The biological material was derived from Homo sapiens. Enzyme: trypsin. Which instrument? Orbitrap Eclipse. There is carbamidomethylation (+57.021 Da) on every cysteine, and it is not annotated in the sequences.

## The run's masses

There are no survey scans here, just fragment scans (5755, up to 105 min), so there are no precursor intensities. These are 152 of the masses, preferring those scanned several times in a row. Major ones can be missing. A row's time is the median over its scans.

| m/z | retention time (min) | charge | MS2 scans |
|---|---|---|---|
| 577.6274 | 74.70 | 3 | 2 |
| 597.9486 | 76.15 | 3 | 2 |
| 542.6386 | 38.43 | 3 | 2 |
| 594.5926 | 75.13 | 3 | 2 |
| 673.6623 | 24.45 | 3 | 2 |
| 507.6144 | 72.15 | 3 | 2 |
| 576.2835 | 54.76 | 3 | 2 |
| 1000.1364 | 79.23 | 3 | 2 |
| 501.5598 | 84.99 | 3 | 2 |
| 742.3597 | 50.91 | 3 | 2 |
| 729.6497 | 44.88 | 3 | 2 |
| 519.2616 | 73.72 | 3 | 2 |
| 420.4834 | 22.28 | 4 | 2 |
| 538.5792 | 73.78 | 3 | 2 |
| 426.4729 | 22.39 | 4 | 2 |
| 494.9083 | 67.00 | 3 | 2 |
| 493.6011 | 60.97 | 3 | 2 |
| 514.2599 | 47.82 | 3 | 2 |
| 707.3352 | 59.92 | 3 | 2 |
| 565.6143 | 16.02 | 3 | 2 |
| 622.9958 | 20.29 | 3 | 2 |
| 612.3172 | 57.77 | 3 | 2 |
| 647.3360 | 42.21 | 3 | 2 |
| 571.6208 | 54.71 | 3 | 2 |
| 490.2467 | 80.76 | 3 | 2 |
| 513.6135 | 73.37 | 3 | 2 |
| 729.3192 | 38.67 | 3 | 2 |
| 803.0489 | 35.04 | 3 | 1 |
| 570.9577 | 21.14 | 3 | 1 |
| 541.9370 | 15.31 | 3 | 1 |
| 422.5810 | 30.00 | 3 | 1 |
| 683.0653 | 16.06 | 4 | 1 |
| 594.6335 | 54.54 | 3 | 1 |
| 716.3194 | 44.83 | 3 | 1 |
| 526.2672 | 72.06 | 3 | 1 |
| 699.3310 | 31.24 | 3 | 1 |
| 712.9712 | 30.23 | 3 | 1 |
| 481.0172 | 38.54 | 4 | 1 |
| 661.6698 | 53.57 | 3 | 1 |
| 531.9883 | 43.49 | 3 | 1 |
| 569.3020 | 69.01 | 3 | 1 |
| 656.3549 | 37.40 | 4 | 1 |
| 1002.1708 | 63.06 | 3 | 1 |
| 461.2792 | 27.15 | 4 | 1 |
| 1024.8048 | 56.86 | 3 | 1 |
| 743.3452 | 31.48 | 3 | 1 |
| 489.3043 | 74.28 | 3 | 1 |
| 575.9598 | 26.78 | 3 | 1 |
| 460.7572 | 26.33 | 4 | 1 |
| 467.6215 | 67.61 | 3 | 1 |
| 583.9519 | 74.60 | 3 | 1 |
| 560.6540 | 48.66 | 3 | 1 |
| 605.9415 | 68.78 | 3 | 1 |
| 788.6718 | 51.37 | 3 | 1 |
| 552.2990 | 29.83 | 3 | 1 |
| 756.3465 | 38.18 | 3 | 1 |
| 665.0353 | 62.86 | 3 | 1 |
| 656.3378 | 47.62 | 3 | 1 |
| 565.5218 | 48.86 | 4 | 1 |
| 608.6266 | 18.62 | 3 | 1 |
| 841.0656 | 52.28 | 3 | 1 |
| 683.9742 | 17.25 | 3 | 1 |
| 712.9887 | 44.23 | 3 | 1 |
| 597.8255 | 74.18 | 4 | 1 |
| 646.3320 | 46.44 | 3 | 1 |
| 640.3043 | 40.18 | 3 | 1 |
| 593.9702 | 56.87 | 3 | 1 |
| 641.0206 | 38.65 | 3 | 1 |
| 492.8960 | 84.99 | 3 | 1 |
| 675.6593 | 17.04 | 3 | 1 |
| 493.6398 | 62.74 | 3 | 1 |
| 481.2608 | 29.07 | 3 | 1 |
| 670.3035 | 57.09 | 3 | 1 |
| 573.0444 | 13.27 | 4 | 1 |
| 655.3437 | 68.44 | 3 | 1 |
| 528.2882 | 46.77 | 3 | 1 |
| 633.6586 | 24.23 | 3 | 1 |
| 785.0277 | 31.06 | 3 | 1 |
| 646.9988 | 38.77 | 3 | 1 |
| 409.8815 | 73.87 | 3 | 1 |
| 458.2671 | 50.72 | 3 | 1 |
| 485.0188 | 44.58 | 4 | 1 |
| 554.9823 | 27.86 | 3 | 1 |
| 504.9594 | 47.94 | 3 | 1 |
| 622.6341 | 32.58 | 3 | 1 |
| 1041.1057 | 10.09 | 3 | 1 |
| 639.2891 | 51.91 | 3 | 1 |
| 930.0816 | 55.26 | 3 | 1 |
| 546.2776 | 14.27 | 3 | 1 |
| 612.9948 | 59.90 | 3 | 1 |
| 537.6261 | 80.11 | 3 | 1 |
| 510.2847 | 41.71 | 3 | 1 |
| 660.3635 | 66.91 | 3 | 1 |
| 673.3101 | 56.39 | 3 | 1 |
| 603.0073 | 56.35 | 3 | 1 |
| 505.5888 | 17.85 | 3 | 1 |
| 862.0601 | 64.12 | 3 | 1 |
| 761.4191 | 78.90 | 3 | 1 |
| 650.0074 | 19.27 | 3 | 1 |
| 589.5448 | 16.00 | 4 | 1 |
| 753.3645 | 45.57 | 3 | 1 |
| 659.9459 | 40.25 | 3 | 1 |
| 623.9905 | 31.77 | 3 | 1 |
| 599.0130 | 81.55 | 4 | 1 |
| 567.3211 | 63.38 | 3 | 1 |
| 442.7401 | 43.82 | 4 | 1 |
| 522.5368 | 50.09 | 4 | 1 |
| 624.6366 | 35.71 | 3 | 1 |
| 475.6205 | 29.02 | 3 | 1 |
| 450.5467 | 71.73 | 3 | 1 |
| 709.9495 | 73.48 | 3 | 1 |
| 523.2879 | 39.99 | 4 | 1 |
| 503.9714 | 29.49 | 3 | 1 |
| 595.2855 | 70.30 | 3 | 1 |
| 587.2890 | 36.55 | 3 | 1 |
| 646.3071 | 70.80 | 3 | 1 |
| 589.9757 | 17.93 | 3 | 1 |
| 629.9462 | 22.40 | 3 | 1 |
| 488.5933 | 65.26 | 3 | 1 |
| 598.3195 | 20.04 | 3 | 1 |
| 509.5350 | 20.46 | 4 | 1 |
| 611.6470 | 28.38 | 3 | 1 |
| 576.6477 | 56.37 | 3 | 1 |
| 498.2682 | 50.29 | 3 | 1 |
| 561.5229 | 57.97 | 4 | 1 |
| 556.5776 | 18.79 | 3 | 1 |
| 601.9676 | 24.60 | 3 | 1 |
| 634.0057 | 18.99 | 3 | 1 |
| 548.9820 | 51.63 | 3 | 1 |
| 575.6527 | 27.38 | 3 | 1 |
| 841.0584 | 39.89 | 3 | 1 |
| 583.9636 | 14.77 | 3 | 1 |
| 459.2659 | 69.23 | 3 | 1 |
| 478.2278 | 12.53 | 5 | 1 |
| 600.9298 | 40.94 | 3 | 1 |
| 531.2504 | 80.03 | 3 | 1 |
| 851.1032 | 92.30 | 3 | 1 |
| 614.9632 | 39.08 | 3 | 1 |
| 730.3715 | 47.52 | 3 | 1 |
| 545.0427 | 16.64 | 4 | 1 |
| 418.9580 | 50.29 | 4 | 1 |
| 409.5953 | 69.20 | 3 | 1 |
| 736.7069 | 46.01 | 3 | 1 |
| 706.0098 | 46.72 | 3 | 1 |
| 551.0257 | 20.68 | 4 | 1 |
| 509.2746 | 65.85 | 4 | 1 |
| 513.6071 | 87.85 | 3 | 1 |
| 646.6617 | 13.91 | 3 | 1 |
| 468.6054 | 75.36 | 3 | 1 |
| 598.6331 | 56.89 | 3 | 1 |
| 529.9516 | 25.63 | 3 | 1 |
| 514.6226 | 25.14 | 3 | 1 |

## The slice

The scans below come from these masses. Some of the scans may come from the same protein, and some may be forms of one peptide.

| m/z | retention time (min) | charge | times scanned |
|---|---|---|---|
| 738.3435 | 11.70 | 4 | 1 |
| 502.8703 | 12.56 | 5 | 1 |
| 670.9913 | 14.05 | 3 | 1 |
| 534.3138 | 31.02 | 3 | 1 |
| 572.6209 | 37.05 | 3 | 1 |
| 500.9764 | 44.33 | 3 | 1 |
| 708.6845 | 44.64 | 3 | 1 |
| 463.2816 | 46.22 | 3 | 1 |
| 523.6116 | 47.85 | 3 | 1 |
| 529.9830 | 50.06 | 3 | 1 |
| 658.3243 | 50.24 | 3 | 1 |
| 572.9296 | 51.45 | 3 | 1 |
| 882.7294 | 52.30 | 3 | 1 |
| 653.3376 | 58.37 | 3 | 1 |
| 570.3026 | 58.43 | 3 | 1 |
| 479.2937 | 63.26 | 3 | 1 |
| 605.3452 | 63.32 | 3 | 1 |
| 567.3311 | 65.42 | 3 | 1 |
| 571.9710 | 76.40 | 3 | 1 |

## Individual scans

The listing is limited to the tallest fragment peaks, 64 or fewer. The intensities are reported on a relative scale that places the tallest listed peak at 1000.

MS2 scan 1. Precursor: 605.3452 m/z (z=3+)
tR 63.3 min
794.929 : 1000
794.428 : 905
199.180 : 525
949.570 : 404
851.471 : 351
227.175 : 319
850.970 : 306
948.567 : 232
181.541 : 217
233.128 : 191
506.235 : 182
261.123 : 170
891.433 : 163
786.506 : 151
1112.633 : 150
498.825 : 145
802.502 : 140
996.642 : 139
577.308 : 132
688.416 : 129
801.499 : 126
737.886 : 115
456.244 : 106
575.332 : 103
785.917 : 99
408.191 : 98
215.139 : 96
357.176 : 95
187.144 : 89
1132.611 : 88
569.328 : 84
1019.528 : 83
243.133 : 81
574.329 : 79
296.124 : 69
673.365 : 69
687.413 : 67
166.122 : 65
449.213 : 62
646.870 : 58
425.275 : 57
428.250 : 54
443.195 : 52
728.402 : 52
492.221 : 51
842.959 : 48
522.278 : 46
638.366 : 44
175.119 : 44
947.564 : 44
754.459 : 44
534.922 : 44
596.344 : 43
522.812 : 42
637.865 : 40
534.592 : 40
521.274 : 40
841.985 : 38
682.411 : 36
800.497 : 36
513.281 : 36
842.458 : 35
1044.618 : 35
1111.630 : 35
Assignments: 199.180 -> a2, 227.175 -> b2, 296.124 -> y2, 357.176 -> int LEN, 456.244 -> int LENV, 673.365 -> y11++, 682.411 -> b6, 737.886 -> y12++, 785.917 -> y13-NH3++, 794.428 -> y13++, 794.929 -> y13++ M+1, 842.458 -> y14-NH3++, 842.959 -> y14-NH3++ M+1, 850.970 -> y14++, 851.471 -> y14++ M+1, 891.433 -> y7, 1019.528 -> y8, 1132.611 -> y9
Best candidate: ILLENVLKPLHFTYN
Probability: 0.99

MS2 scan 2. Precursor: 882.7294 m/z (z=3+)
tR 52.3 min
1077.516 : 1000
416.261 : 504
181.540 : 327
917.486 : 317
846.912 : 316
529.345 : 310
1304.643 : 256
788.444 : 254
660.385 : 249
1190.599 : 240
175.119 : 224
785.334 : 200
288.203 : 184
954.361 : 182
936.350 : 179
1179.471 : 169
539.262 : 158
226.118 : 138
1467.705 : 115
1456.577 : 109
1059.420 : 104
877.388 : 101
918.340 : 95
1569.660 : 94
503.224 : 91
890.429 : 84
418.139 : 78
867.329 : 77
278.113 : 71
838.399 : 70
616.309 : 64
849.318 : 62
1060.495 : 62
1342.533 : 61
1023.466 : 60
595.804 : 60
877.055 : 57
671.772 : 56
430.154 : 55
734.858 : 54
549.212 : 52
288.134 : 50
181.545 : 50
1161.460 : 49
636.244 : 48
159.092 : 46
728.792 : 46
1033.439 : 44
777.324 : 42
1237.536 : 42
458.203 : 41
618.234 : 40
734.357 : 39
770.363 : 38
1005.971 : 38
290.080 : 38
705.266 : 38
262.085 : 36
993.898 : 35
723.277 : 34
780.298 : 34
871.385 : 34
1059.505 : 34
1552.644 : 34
Assignments: 159.092 -> imm. W, 175.119 -> y1, 226.118 -> int PQ, 262.085 -> int TC, 278.113 -> int YN, 288.134 -> b2, 288.203 -> y2, 290.080 -> int CE, 416.261 -> y3, 418.139 -> int CEQ, 430.154 -> b3-H2O, 503.224 -> int PQYN, 529.345 -> y4, 539.262 -> y8++, 549.212 -> b4, 595.804 -> y9++, 616.309 -> int PQYNI, 618.234 -> b5-H2O, 636.244 -> b5, 660.385 -> y5, 705.266 -> b6-H2O, 723.277 -> b6, 734.357 -> y11++, 734.858 -> y11++ M+1, 780.298 -> b7, 788.444 -> y6, 838.399 -> y13-NH3++, 846.912 -> y13++, 849.318 -> b8-H2O, 867.329 -> b8, 877.055 -> p-NH3+++, 877.388 -> p-NH3+++ M+1, 890.429 -> y14++, 917.486 -> y7, 936.350 -> b9-H2O, 954.361 -> b9, 1005.971 -> y17++, 1059.505 -> y8-H2O, 1060.495 -> y8-NH3, 1077.516 -> y8, 1161.460 -> b11-H2O, 1179.471 -> b11, 1190.599 -> y9, 1304.643 -> y10, 1342.533 -> b12, 1456.577 -> b13, 1467.705 -> y11, 1552.644 -> b14-NH3, 1569.660 -> b14
Best candidate: WTCTSSGSSPQYNICEQMIQIR
Probability: 0.99

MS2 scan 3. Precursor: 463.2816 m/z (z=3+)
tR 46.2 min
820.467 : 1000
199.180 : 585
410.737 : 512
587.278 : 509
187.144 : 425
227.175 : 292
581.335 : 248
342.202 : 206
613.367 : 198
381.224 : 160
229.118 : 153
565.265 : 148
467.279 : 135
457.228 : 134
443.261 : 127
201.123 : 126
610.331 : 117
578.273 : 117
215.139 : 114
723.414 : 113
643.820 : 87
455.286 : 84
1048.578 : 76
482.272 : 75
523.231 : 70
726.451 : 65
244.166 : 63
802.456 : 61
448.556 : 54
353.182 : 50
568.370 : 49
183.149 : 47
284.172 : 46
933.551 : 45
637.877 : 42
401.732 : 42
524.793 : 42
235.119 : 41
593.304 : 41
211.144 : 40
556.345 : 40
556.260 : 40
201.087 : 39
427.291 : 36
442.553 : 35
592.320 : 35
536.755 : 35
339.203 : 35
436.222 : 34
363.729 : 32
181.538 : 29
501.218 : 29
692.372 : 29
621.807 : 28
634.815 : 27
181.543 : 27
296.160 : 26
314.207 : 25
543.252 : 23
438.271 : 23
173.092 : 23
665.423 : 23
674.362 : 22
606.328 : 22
Assignments: 183.149 -> int IP-CO, 199.180 -> a2, 201.123 -> int LD-CO, 211.144 -> int IP, 227.175 -> b2, 229.118 -> int LD, 235.119 -> int PH, 284.172 -> y2, 339.203 -> int PLQ, 342.202 -> int LLD, 381.224 -> y3, 401.732 -> y7-H2O++, 410.737 -> y7++, 427.291 -> a4, 455.286 -> b4, 467.279 -> y8++, 482.272 -> y4, 524.793 -> y9++, 568.370 -> b5, 581.335 -> y10++, 592.320 -> y5-H2O, 593.304 -> y5-NH3, 610.331 -> y5, 637.877 -> y11++, 665.423 -> b6, 674.362 -> int PLQTPH, 723.414 -> y6, 802.456 -> y7-H2O, 820.467 -> y7, 933.551 -> y8, 1048.578 -> y9
Best candidate: LLLDIPLQTPHK
Probability: 0.99

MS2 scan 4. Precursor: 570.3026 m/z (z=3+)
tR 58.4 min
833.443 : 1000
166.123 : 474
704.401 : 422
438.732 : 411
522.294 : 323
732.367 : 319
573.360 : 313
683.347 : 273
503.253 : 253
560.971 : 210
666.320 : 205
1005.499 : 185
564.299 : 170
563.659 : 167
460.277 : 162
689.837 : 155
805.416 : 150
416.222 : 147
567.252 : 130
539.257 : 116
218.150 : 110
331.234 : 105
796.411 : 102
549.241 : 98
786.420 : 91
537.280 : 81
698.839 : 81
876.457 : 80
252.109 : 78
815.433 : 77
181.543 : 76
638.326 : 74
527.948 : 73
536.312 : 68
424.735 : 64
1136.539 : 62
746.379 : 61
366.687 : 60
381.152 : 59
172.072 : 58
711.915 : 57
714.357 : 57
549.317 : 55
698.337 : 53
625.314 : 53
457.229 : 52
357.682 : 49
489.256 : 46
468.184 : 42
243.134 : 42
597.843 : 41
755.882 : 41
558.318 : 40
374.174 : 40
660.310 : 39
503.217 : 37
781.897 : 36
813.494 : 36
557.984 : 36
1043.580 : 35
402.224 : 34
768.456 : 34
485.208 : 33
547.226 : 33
Assignments: none
Best candidate: not identified

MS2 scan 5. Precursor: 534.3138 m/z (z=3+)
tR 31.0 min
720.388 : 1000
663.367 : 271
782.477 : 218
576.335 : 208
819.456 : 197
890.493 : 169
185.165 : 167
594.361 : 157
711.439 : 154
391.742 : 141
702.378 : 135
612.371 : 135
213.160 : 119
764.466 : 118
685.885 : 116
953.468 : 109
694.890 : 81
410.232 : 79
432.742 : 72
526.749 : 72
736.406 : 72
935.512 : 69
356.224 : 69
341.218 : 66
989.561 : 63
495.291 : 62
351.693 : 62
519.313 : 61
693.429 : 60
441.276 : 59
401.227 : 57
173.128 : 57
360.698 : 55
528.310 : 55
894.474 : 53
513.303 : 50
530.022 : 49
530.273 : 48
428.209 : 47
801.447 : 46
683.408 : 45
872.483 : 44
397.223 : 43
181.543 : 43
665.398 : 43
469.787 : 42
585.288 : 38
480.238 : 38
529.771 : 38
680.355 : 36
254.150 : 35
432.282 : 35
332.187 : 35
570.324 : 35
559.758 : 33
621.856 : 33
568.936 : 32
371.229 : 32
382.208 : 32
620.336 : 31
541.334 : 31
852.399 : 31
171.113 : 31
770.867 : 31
Assignments: 185.165 -> a2, 213.160 -> b2, 341.218 -> b3, 528.310 -> p-H2O+++, 541.334 -> b5, 594.361 -> b6-H2O, 612.371 -> b6, 621.856 -> y12-H2O++, 685.885 -> y13-H2O++, 694.890 -> y13++, 989.561 -> y9
Best candidate: VLQLSALLKQADSSK
Probability: 0.65
Other contenders: something unlisted [0.35]

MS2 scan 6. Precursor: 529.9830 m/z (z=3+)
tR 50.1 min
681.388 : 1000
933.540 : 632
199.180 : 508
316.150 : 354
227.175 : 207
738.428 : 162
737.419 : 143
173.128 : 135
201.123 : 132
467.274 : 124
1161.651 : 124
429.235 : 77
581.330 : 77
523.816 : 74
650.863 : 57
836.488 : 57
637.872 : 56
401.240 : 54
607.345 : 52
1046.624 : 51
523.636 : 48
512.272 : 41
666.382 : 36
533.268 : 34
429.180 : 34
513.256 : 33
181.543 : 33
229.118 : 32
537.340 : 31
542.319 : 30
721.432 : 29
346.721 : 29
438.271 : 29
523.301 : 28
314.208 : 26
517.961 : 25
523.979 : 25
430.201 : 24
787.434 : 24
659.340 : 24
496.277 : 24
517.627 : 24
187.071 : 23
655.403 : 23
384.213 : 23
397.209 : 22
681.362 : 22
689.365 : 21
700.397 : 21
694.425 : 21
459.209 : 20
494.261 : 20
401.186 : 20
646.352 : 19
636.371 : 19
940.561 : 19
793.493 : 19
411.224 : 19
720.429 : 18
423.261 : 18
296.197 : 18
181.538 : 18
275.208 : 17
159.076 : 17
Assignments: 173.128 -> int IS-CO, 199.180 -> a2, 201.123 -> int IS, 227.175 -> b2, 229.118 -> int LD, 275.208 -> y2, 296.197 -> b3-H2O, 314.208 -> b3, 316.150 -> int SLD, 397.209 -> int PVAE, 429.235 -> int ISLD, 438.271 -> y3, 467.274 -> y8++, 496.277 -> int PVAEV, 523.816 -> y9++, 523.979 -> p-H2O+++, 537.340 -> y4, 542.319 -> b5, 581.330 -> y10++, 637.872 -> y11++, 655.403 -> b6, 659.340 -> int PVAEVY, 666.382 -> y5, 681.388 -> y12++, 737.419 -> y6, 836.488 -> y7, 933.540 -> y8, 1046.624 -> y9, 1161.651 -> y10
Best candidate: IISLDLPVAEVYKK
Probability: 0.99

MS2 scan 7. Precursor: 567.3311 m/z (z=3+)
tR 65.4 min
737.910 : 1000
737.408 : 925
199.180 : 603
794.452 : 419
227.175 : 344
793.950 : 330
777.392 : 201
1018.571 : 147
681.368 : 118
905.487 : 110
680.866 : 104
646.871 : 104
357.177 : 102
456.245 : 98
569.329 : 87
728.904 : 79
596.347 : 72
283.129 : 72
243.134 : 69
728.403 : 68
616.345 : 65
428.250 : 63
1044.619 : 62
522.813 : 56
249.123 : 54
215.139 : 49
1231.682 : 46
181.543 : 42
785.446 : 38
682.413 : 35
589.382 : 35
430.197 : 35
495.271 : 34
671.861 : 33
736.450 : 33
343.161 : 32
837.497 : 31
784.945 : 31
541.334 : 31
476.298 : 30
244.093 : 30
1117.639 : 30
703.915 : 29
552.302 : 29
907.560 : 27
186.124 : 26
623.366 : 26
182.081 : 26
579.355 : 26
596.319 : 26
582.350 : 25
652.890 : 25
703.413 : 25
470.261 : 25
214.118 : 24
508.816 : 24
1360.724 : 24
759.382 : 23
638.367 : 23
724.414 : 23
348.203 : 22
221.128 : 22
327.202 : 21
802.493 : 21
Relative to scan 1, the neutral mass is about 114.04 Da lighter. The peaks in common include that scan's b2 and b6. Moved by the same mass, divided by the ion's charge: that scan's y2 to 182.081 (y1 here), y7 to 777.392 (y6 here), y8 to 905.487 (y7 here), y9 to 1018.571 (y8 here), y11++ to 616.345 (y10++ here).
Assignments: 182.081 -> y1, 186.124 -> int NV-CO, 199.180 -> a2, 214.118 -> int NV, 215.139 -> int LE-CO, 221.128 -> int FT-CO, 227.175 -> b2, 243.134 -> int LE, 244.093 -> int EN, 249.123 -> int FT, 283.129 -> y2, 327.202 -> int NVL, 343.161 -> int ENV, 348.203 -> int PLH, 357.177 -> int LEN, 430.197 -> y3, 456.245 -> int LENV, 470.261 -> int LLEN, 476.298 -> int KPLH, 495.271 -> int PLHF, 596.319 -> int PLHFT, 616.345 -> y10++, 671.861 -> y11-H2O++, 680.866 -> y11++, 681.368 -> y11++ M+1, 682.413 -> b6, 728.403 -> y12-H2O++, 728.904 -> y12-H2O++ M+1, 737.408 -> y12++, 737.910 -> y12++ M+1, 759.382 -> y6-H2O, 777.392 -> y6, 784.945 -> y13-H2O++, 785.446 -> y13-H2O++ M+1, 793.950 -> y13++, 794.452 -> y13++ M+1, 905.487 -> y7, 1018.571 -> y8, 1117.639 -> y9, 1231.682 -> y10, 1360.724 -> y11
Best candidate: ILLENVLKPLHFTY
Probability: 0.99

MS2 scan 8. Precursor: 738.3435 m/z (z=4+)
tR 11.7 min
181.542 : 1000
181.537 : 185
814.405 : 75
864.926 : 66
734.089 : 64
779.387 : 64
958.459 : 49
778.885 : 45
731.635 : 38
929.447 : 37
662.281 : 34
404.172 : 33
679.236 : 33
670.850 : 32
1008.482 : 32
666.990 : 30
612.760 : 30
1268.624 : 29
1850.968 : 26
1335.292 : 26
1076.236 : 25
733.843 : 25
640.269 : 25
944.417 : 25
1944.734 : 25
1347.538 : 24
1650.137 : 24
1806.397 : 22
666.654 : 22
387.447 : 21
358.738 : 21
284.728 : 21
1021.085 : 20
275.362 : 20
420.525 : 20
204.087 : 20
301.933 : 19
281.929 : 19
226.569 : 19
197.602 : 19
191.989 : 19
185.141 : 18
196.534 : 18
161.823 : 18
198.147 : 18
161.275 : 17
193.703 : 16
Assignments: 404.172 -> b7++, 662.281 -> b12++, 670.850 -> y13++, 733.843 -> p-H2O++++, 734.089 -> p-NH3++++, 778.885 -> y15++, 779.387 -> y15++ M+1, 814.405 -> y16++, 864.926 -> y17++, 929.447 -> y18++, 1008.482 -> y20++
Best candidate: SHSHTQEQTGETASEEQRPGGPSANVTK
Probability: 0.90

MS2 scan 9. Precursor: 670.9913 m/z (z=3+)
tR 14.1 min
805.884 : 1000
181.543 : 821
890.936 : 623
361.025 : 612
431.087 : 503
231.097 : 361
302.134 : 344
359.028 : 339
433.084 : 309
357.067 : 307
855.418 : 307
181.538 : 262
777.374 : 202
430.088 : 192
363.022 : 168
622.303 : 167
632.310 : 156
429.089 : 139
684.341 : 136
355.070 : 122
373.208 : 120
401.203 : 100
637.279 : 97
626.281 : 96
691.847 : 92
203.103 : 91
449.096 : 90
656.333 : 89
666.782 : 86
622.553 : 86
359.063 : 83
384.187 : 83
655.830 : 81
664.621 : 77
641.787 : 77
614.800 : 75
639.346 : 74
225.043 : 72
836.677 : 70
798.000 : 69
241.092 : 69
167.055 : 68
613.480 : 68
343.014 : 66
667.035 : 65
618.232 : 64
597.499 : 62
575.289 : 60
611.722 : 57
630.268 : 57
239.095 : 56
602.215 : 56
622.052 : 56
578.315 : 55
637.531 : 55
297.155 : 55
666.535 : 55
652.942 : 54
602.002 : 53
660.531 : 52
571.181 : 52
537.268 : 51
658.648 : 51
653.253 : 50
Assignments: 203.103 -> a2, 231.097 -> b2, 297.155 -> int PGAA, 302.134 -> b3, 373.208 -> a4, 401.203 -> b4, 575.289 -> y7, 626.281 -> b7-H2O, 632.310 -> y8, 655.830 -> y15++, 656.333 -> y15++ M+1, 684.341 -> y16++, 777.374 -> y18++, 805.884 -> y19++, 855.418 -> y20++, 890.936 -> y21++
Best candidate: TEAVGGEGPREPGAAGGAAGGSR
Probability: 0.90

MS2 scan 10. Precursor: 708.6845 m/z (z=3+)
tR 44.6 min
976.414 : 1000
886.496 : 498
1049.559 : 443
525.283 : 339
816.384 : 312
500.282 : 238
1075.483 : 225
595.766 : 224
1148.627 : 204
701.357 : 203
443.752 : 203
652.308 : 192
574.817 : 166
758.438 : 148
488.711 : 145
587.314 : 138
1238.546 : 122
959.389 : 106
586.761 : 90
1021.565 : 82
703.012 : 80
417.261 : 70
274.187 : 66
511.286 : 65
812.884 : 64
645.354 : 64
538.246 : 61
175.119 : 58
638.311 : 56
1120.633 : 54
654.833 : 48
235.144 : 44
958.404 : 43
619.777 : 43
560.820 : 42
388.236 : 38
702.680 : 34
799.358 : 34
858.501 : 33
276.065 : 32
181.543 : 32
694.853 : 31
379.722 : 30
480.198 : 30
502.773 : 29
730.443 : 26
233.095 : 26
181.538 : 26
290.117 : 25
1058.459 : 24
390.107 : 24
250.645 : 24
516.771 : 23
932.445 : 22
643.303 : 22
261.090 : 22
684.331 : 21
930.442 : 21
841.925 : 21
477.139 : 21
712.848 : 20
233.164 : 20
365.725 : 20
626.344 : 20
Assignments: 175.119 -> y1, 233.164 -> a2, 250.645 -> y4++, 274.187 -> y2, 276.065 -> int CD, 379.722 -> b6++, 390.107 -> int CDN, 417.261 -> b3, 443.752 -> b7++, 477.139 -> int CDNS, 480.198 -> y8-NH3++, 488.711 -> y8++, 500.282 -> y4, 516.771 -> b8-NH3++, 525.283 -> b8++, 538.246 -> y9++, 574.817 -> b9++, 587.314 -> y5, 619.777 -> y10++, 645.354 -> b5, 654.833 -> b10++, 684.331 -> y6-NH3, 701.357 -> y6, 702.680 -> p-H2O+++, 703.012 -> p-NH3+++, 730.443 -> a6, 758.438 -> b6, 799.358 -> y7-NH3, 812.884 -> b13++, 816.384 -> y7, 858.501 -> a7, 886.496 -> b7, 932.445 -> y15++, 958.404 -> y8-H2O, 959.389 -> y8-NH3, 976.414 -> y8, 1021.565 -> a8, 1049.559 -> b8, 1058.459 -> y9-NH3, 1075.483 -> y9, 1120.633 -> a9, 1148.627 -> b9, 1238.546 -> y10
Best candidate: FLRPMLQYVCDNSPEVR
Probability: 0.99

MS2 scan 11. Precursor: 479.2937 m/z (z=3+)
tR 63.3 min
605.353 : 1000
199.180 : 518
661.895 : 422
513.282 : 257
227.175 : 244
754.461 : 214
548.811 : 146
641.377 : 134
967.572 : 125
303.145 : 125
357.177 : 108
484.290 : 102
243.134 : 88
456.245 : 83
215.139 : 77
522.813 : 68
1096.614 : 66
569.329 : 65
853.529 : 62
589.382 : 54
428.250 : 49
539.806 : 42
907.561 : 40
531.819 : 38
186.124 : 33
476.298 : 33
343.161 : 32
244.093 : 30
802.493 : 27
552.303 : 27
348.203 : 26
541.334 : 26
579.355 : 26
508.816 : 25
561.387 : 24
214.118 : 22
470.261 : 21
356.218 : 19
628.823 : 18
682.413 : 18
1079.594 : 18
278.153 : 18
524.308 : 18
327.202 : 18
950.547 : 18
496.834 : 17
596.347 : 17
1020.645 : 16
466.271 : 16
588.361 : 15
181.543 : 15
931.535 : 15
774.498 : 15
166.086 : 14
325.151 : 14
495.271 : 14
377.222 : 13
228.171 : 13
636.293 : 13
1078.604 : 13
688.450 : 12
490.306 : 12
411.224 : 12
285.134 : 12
Relative to scan 7, this peptide measures about 264.11 Da lighter. The peaks in common include that scan's b2 and b6. Moved by the same mass: that scan's y3 to 166.086 (y1 here), y6 to 513.282 (y4 here), y7 to 641.377 (y5 here), y8 to 754.461 (y6 here), y9 to 853.529 (y7 here).
Assignments: 166.086 -> y1, 186.124 -> int NV-CO, 199.180 -> a2, 214.118 -> int NV, 215.139 -> int LE-CO, 227.175 -> b2, 243.134 -> int LE, 244.093 -> int EN, 285.134 -> y2-H2O, 303.145 -> y2, 325.151 -> int ENV-H2O, 327.202 -> int NVL, 343.161 -> int ENV, 348.203 -> int PLH, 356.218 -> int LLE, 357.177 -> int LEN, 456.245 -> int LENV, 470.261 -> int LLEN, 476.298 -> int KPLH, 484.290 -> y8++, 495.271 -> y4-H2O, 513.282 -> y4, 539.806 -> y9-H2O++, 548.811 -> y9++, 596.347 -> y10-H2O++, 605.353 -> y10++, 641.377 -> y5, 661.895 -> y11++, 682.413 -> b6, 754.461 -> y6, 853.529 -> y7, 950.547 -> y8-NH3, 967.572 -> y8, 1020.645 -> b9, 1078.604 -> y9-H2O, 1079.594 -> y9-NH3, 1096.614 -> y9
Best candidate: ILLENVLKPLHF
Probability: 0.99

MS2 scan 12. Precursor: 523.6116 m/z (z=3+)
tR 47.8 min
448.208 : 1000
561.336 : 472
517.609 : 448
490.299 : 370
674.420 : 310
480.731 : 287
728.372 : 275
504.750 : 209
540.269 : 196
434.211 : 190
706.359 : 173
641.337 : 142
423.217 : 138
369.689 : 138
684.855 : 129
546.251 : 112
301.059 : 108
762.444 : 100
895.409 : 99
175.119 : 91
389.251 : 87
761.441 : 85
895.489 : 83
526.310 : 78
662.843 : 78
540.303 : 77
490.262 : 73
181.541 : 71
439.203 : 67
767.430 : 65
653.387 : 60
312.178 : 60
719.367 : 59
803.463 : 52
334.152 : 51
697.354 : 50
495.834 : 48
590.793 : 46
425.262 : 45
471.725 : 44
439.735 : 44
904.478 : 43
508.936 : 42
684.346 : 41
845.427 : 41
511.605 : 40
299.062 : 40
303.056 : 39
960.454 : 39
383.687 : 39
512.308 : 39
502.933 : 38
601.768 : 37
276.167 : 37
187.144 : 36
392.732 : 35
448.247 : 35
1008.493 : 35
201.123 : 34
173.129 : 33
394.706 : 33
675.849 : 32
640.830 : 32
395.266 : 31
Assignments: none
Best candidate: unknown

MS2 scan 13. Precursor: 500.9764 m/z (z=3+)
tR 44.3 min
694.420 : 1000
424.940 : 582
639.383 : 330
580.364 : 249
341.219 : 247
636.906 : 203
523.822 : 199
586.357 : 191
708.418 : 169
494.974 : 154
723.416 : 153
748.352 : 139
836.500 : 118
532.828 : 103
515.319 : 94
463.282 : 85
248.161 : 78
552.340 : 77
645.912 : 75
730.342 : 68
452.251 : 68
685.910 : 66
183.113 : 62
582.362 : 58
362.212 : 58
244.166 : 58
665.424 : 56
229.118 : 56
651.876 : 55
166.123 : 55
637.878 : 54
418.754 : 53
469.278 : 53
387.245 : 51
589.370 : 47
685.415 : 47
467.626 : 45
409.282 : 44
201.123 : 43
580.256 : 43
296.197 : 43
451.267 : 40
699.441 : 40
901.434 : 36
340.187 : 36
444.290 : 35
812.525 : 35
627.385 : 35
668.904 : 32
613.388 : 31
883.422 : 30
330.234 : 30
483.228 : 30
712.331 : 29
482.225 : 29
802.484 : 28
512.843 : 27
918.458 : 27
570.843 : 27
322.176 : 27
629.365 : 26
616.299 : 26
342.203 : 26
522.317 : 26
Compared with scan 3, the neutral mass is about 113.08 Da heavier. Recurring here: that scan's b6. Moved by the same mass, divided by the ion's charge: scan 3's y5 to 723.416 (y6 here), y6 to 836.500 (y7 here), y8++ to 523.822 (y9++ here), y10++ to 637.878 (y11++ here), y11++ to 694.420 (y12++ here).
Assignments: 342.203 -> int LLD, 362.212 -> y6++, 418.754 -> y7++, 463.282 -> y12+++, 494.974 -> p-H2O+++, 523.822 -> y9++, 629.365 -> y11-NH3++, 637.878 -> y11++, 665.424 -> b6, 685.415 -> b12++, 685.910 -> y12-NH3++, 694.420 -> y12++, 723.416 -> y6, 836.500 -> y7
Best candidate: LLLDIPLQTPHKL
Probability: 0.95

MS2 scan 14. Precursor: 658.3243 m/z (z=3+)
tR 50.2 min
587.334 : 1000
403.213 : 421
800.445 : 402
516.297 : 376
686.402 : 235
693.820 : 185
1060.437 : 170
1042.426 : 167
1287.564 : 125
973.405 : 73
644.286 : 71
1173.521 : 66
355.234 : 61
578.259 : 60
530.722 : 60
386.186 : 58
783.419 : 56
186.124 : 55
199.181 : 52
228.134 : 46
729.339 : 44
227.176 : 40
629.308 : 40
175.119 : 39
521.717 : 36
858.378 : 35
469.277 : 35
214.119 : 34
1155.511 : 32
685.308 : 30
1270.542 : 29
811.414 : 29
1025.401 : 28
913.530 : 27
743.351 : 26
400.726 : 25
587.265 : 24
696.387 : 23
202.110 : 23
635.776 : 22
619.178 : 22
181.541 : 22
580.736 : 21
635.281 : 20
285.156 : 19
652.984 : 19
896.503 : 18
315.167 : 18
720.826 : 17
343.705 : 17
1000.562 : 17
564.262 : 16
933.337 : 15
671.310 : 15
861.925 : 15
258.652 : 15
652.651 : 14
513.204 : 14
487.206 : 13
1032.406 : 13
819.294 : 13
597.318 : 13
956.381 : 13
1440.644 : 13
Assignments: 175.119 -> y1, 186.124 -> int NV-CO, 199.181 -> a2, 202.110 -> y3++, 214.119 -> int NV, 227.176 -> b2, 228.134 -> int LN, 258.652 -> y4++, 285.156 -> int NVA, 315.167 -> int SLN, 343.705 -> y6++, 355.234 -> b3, 386.186 -> y3-NH3, 400.726 -> y7++, 403.213 -> y3, 469.277 -> b4, 516.297 -> y4, 587.334 -> y5, 629.308 -> b5, 652.651 -> p-NH3+++, 652.984 -> p-NH3+++ M+1, 686.402 -> y6, 743.351 -> b6, 783.419 -> y7-NH3, 800.445 -> y7, 858.378 -> b7, 896.503 -> y8-NH3, 913.530 -> y8, 956.381 -> b8-NH3, 973.405 -> b8, 1000.562 -> y9, 1042.426 -> b9-H2O, 1060.437 -> b9, 1155.511 -> b10-H2O, 1173.521 -> b10, 1270.542 -> b11-NH3, 1287.564 -> b11, 1440.644 -> b13-NH3
Best candidate: LLQNCNDDSLNVALPMR
Probability: 0.99

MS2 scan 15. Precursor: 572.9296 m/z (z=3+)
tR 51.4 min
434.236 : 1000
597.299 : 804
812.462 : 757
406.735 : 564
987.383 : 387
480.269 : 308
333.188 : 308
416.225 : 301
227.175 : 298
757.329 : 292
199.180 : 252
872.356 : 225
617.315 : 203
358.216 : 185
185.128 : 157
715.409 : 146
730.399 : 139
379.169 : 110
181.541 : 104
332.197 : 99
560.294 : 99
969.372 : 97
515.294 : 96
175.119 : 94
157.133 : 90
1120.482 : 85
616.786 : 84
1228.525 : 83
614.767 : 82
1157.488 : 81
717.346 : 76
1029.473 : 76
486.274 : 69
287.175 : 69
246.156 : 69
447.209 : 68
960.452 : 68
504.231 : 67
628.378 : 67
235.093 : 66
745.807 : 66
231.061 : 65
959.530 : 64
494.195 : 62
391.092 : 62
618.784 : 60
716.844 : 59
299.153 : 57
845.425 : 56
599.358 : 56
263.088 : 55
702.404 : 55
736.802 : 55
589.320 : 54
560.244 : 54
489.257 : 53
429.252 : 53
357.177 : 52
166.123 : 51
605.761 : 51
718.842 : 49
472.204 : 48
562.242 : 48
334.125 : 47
Assignments: 175.119 -> y1, 199.180 -> a2, 227.175 -> b2, 231.061 -> int DD, 235.093 -> int MM-CO, 246.156 -> y2, 263.088 -> int MM, 299.153 -> y5++, 333.188 -> y3, 334.125 -> int MMA, 357.177 -> int AGID, 358.216 -> b3, 379.169 -> y6++, 391.092 -> int DDC, 416.225 -> y4-H2O, 434.236 -> y4, 447.209 -> int LMMA, 489.257 -> b4, 494.195 -> y8++, 560.294 -> b5, 589.320 -> a6, 597.299 -> y5, 605.761 -> y11-H2O++, 614.767 -> y11++, 617.315 -> b6, 702.404 -> a7, 730.399 -> b7, 736.802 -> y13-H2O++, 745.807 -> y13++, 757.329 -> y6, 845.425 -> b8, 872.356 -> y7, 960.452 -> b9, 969.372 -> y8-H2O, 987.383 -> y8, 1120.482 -> b10, 1157.488 -> y10, 1228.525 -> y11
Best candidate: LLMMAGIDDCYTSAR
Probability: 0.99

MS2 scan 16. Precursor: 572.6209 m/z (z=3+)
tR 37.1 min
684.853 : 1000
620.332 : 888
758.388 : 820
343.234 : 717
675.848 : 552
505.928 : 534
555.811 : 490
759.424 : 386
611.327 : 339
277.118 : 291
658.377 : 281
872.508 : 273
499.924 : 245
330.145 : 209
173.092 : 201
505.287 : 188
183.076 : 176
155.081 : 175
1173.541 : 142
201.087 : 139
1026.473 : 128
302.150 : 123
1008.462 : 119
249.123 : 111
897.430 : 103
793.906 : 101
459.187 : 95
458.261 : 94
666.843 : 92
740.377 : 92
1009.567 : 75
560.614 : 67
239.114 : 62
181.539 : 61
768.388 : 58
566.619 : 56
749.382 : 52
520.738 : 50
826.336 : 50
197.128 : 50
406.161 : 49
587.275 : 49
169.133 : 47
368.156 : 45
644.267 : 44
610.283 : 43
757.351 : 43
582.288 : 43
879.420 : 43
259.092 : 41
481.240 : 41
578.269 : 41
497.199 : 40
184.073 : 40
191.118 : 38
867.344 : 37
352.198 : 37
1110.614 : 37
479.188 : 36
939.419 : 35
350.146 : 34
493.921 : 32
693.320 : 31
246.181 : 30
Assignments: 169.133 -> int PV-CO, 173.092 -> a2, 183.076 -> b2-H2O, 197.128 -> int PV, 201.087 -> b2, 239.114 -> int TH, 246.181 -> y2, 249.123 -> int FE-CO, 259.092 -> int EE, 277.118 -> int FE, 330.145 -> b3-H2O, 343.234 -> y3, 350.146 -> int ETH-H2O, 352.198 -> int THL, 368.156 -> int ETH, 406.161 -> int FEE, 458.261 -> y4, 459.187 -> b4-H2O, 481.240 -> int ETHL, 497.199 -> int EETH, 505.287 -> y9++, 505.928 -> y13+++, 520.738 -> b9-H2O++, 555.811 -> y10++, 566.619 -> p-H2O+++, 611.327 -> y11-H2O++, 620.332 -> y11++, 658.377 -> y6, 675.848 -> y12-H2O++, 684.853 -> y12++, 749.382 -> y13-H2O++, 758.388 -> y13++, 759.424 -> y7, 793.906 -> y14++, 826.336 -> b7-H2O, 872.508 -> y8, 939.419 -> b8-H2O, 1009.567 -> y9, 1110.614 -> y10
Best candidate: EAFEETHLTSLDPVK
Probability: 0.99

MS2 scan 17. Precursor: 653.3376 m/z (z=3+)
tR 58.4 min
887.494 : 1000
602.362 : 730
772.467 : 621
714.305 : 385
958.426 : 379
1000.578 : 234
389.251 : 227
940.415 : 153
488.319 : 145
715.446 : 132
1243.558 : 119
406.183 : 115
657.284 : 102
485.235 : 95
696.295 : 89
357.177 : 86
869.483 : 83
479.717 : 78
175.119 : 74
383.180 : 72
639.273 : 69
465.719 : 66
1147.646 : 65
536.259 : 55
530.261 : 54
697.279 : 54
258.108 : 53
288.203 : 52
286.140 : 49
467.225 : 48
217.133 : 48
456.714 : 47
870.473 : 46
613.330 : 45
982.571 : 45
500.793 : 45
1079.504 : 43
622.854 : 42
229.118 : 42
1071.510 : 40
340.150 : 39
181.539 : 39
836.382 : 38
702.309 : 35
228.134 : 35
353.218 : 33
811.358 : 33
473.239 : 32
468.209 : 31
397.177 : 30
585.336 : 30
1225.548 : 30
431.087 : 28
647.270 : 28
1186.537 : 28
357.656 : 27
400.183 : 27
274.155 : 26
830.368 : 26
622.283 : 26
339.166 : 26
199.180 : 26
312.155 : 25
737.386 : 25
Assignments: 175.119 -> y1, 228.134 -> int VQ, 229.118 -> int EV, 258.108 -> b2, 286.140 -> int LDG, 288.203 -> y2, 339.166 -> b3-H2O, 340.150 -> b3-NH3, 357.177 -> b3, 389.251 -> y3, 400.183 -> int VQGD, 467.225 -> b4-H2O, 468.209 -> b4-NH3, 473.239 -> int PFLD, 485.235 -> b4, 488.319 -> y4, 500.793 -> y9++, 530.261 -> int PFLDG, 585.336 -> y5-NH3, 602.362 -> y5, 622.854 -> y11++, 639.273 -> b6-H2O, 657.284 -> b6, 696.295 -> b7-H2O, 697.279 -> b7-NH3, 714.305 -> b7, 715.446 -> y6, 737.386 -> y14++, 772.467 -> y7, 811.358 -> b8, 869.483 -> y8-H2O, 870.473 -> y8-NH3, 887.494 -> y8, 940.415 -> b9-H2O, 958.426 -> b9, 982.571 -> y9-H2O, 1000.578 -> y9, 1071.510 -> b10, 1147.646 -> y10, 1186.537 -> b11, 1225.548 -> b12-H2O, 1243.558 -> b12
Best candidate: QEVQGDGPFLDGINVTIR
Probability: 0.99

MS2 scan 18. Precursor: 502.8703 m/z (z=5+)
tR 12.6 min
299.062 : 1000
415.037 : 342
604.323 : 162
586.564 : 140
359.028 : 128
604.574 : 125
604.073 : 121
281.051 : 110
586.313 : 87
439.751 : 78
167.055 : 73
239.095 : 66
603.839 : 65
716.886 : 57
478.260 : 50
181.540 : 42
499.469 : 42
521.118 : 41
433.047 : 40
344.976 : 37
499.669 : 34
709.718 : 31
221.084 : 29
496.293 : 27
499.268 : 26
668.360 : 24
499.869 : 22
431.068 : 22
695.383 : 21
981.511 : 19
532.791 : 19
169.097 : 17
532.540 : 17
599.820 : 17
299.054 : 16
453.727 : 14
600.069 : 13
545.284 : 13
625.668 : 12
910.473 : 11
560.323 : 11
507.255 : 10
Assignments: 169.097 -> b2, 439.751 -> y7++, 478.260 -> y12+++, 496.293 -> y8++, 499.268 -> p-H2O^5, 499.469 -> p-NH3^5, 499.669 -> p-NH3^5 M+1, 499.869 -> p-NH3^5 M+2, 507.255 -> b14+++, 560.323 -> y9++, 603.839 -> y10++, 668.360 -> y11++, 709.718 -> y18+++, 716.886 -> y12++
Best candidate: PASQPRPESKPESQIPPQRPQR
Probability: 0.90

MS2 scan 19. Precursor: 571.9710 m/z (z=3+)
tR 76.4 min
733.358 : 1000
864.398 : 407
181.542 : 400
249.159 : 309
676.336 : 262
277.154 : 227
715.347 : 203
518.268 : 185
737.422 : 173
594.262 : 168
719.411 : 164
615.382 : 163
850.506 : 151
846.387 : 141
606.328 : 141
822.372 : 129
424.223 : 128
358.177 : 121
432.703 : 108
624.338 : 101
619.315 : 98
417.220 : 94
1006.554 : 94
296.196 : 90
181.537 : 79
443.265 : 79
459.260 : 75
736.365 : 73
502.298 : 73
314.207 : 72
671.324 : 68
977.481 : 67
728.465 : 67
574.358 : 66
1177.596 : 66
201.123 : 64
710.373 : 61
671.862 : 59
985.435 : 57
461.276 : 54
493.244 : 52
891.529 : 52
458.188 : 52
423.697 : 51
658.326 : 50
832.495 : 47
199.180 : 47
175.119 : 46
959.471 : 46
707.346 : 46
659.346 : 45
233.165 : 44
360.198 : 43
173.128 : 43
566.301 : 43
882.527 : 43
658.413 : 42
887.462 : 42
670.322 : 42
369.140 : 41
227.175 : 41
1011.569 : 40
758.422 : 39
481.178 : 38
Assignments: 173.128 -> int IS-CO, 175.119 -> y1, 199.180 -> int LL-CO, 201.123 -> int IS, 227.175 -> int LL, 249.159 -> a2, 277.154 -> b2, 296.196 -> int ISL-H2O, 314.207 -> int ISL, 358.177 -> y7-H2O++, 417.220 -> y3, 423.697 -> y8-H2O++, 424.223 -> b3, 432.703 -> y8++, 461.276 -> int FISL, 518.268 -> y4, 566.301 -> p-NH3+++, 606.328 -> b5-H2O, 619.315 -> y5, 624.338 -> b5, 658.326 -> y6-H2O, 676.336 -> y6, 710.373 -> y13-H2O++, 715.347 -> y7-H2O, 719.411 -> b6-H2O, 733.358 -> y7, 737.422 -> b6, 832.495 -> b7-H2O, 846.387 -> y8-H2O, 850.506 -> b7, 864.398 -> y8, 959.471 -> y9-H2O, 977.481 -> y9, 1177.596 -> y11
Best candidate: LYFISLLMGGTTNQR
Probability: 0.99

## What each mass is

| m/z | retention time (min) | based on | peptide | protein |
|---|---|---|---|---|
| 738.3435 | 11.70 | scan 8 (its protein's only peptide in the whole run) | SHSHTQEQTGETASEEQRPGGPSANVTK | RPAP1 (rests on one peptide) |
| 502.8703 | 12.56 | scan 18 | PASQPRPESKPESQIPPQRPQR | G3BP1 |
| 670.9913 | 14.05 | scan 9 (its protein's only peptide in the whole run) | TEAVGGEGPREPGAAGGAAGGSR | SPIRE1 (rests on one peptide) |
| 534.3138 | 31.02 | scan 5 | VLQLSALLKQADSSK (uncertain) | UBR4, if the peptide is right |
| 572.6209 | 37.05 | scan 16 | EAFEETHLTSLDPVK | PNPO |
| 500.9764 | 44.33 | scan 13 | LLLDIPLQTPHKL | RANBP2 (or a close relative) |
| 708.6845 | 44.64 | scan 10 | FLRPMLQYVCDNSPEVR | IPO5 |
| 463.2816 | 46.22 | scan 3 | LLLDIPLQTPHK | RANBP2 (or a close relative) |
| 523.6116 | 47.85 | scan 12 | unlabelled | - |
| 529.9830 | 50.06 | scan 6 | IISLDLPVAEVYKK | UBR4 |
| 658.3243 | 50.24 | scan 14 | LLQNCNDDSLNVALPMR | UBE3C |
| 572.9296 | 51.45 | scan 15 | LLMMAGIDDCYTSAR | RPS2 |
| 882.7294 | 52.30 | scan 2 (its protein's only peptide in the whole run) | WTCTSSGSSPQYNICEQMIQIR | CYFIP1 (rests on one peptide) |
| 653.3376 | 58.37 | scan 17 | QEVQGDGPFLDGINVTIR | UBE3C |
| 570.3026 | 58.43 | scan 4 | unlabelled | - |
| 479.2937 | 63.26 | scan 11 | ILLENVLKPLHF | UBE3C |
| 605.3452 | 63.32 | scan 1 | ILLENVLKPLHFTYN | UBE3C |
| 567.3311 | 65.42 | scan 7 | ILLENVLKPLHFTY | UBE3C |
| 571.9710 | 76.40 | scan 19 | LYFISLLMGGTTNQR | RMND5A |

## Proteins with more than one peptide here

- Scans 1, 7, 11, 14 and 17: 5 peptides of Ubiquitin-protein ligase E3C (UBE3C, Q15386). These scans cover residues 154-170, 236-250 and 711-728 of its 1083 residues.
- Scans 3 and 13: 2 peptides of E3 SUMO-protein ligase RanBP2 (RANBP2, P49792). These scans cover residues 2145-2157 of its 3224 residues. Each could also come from a close relative.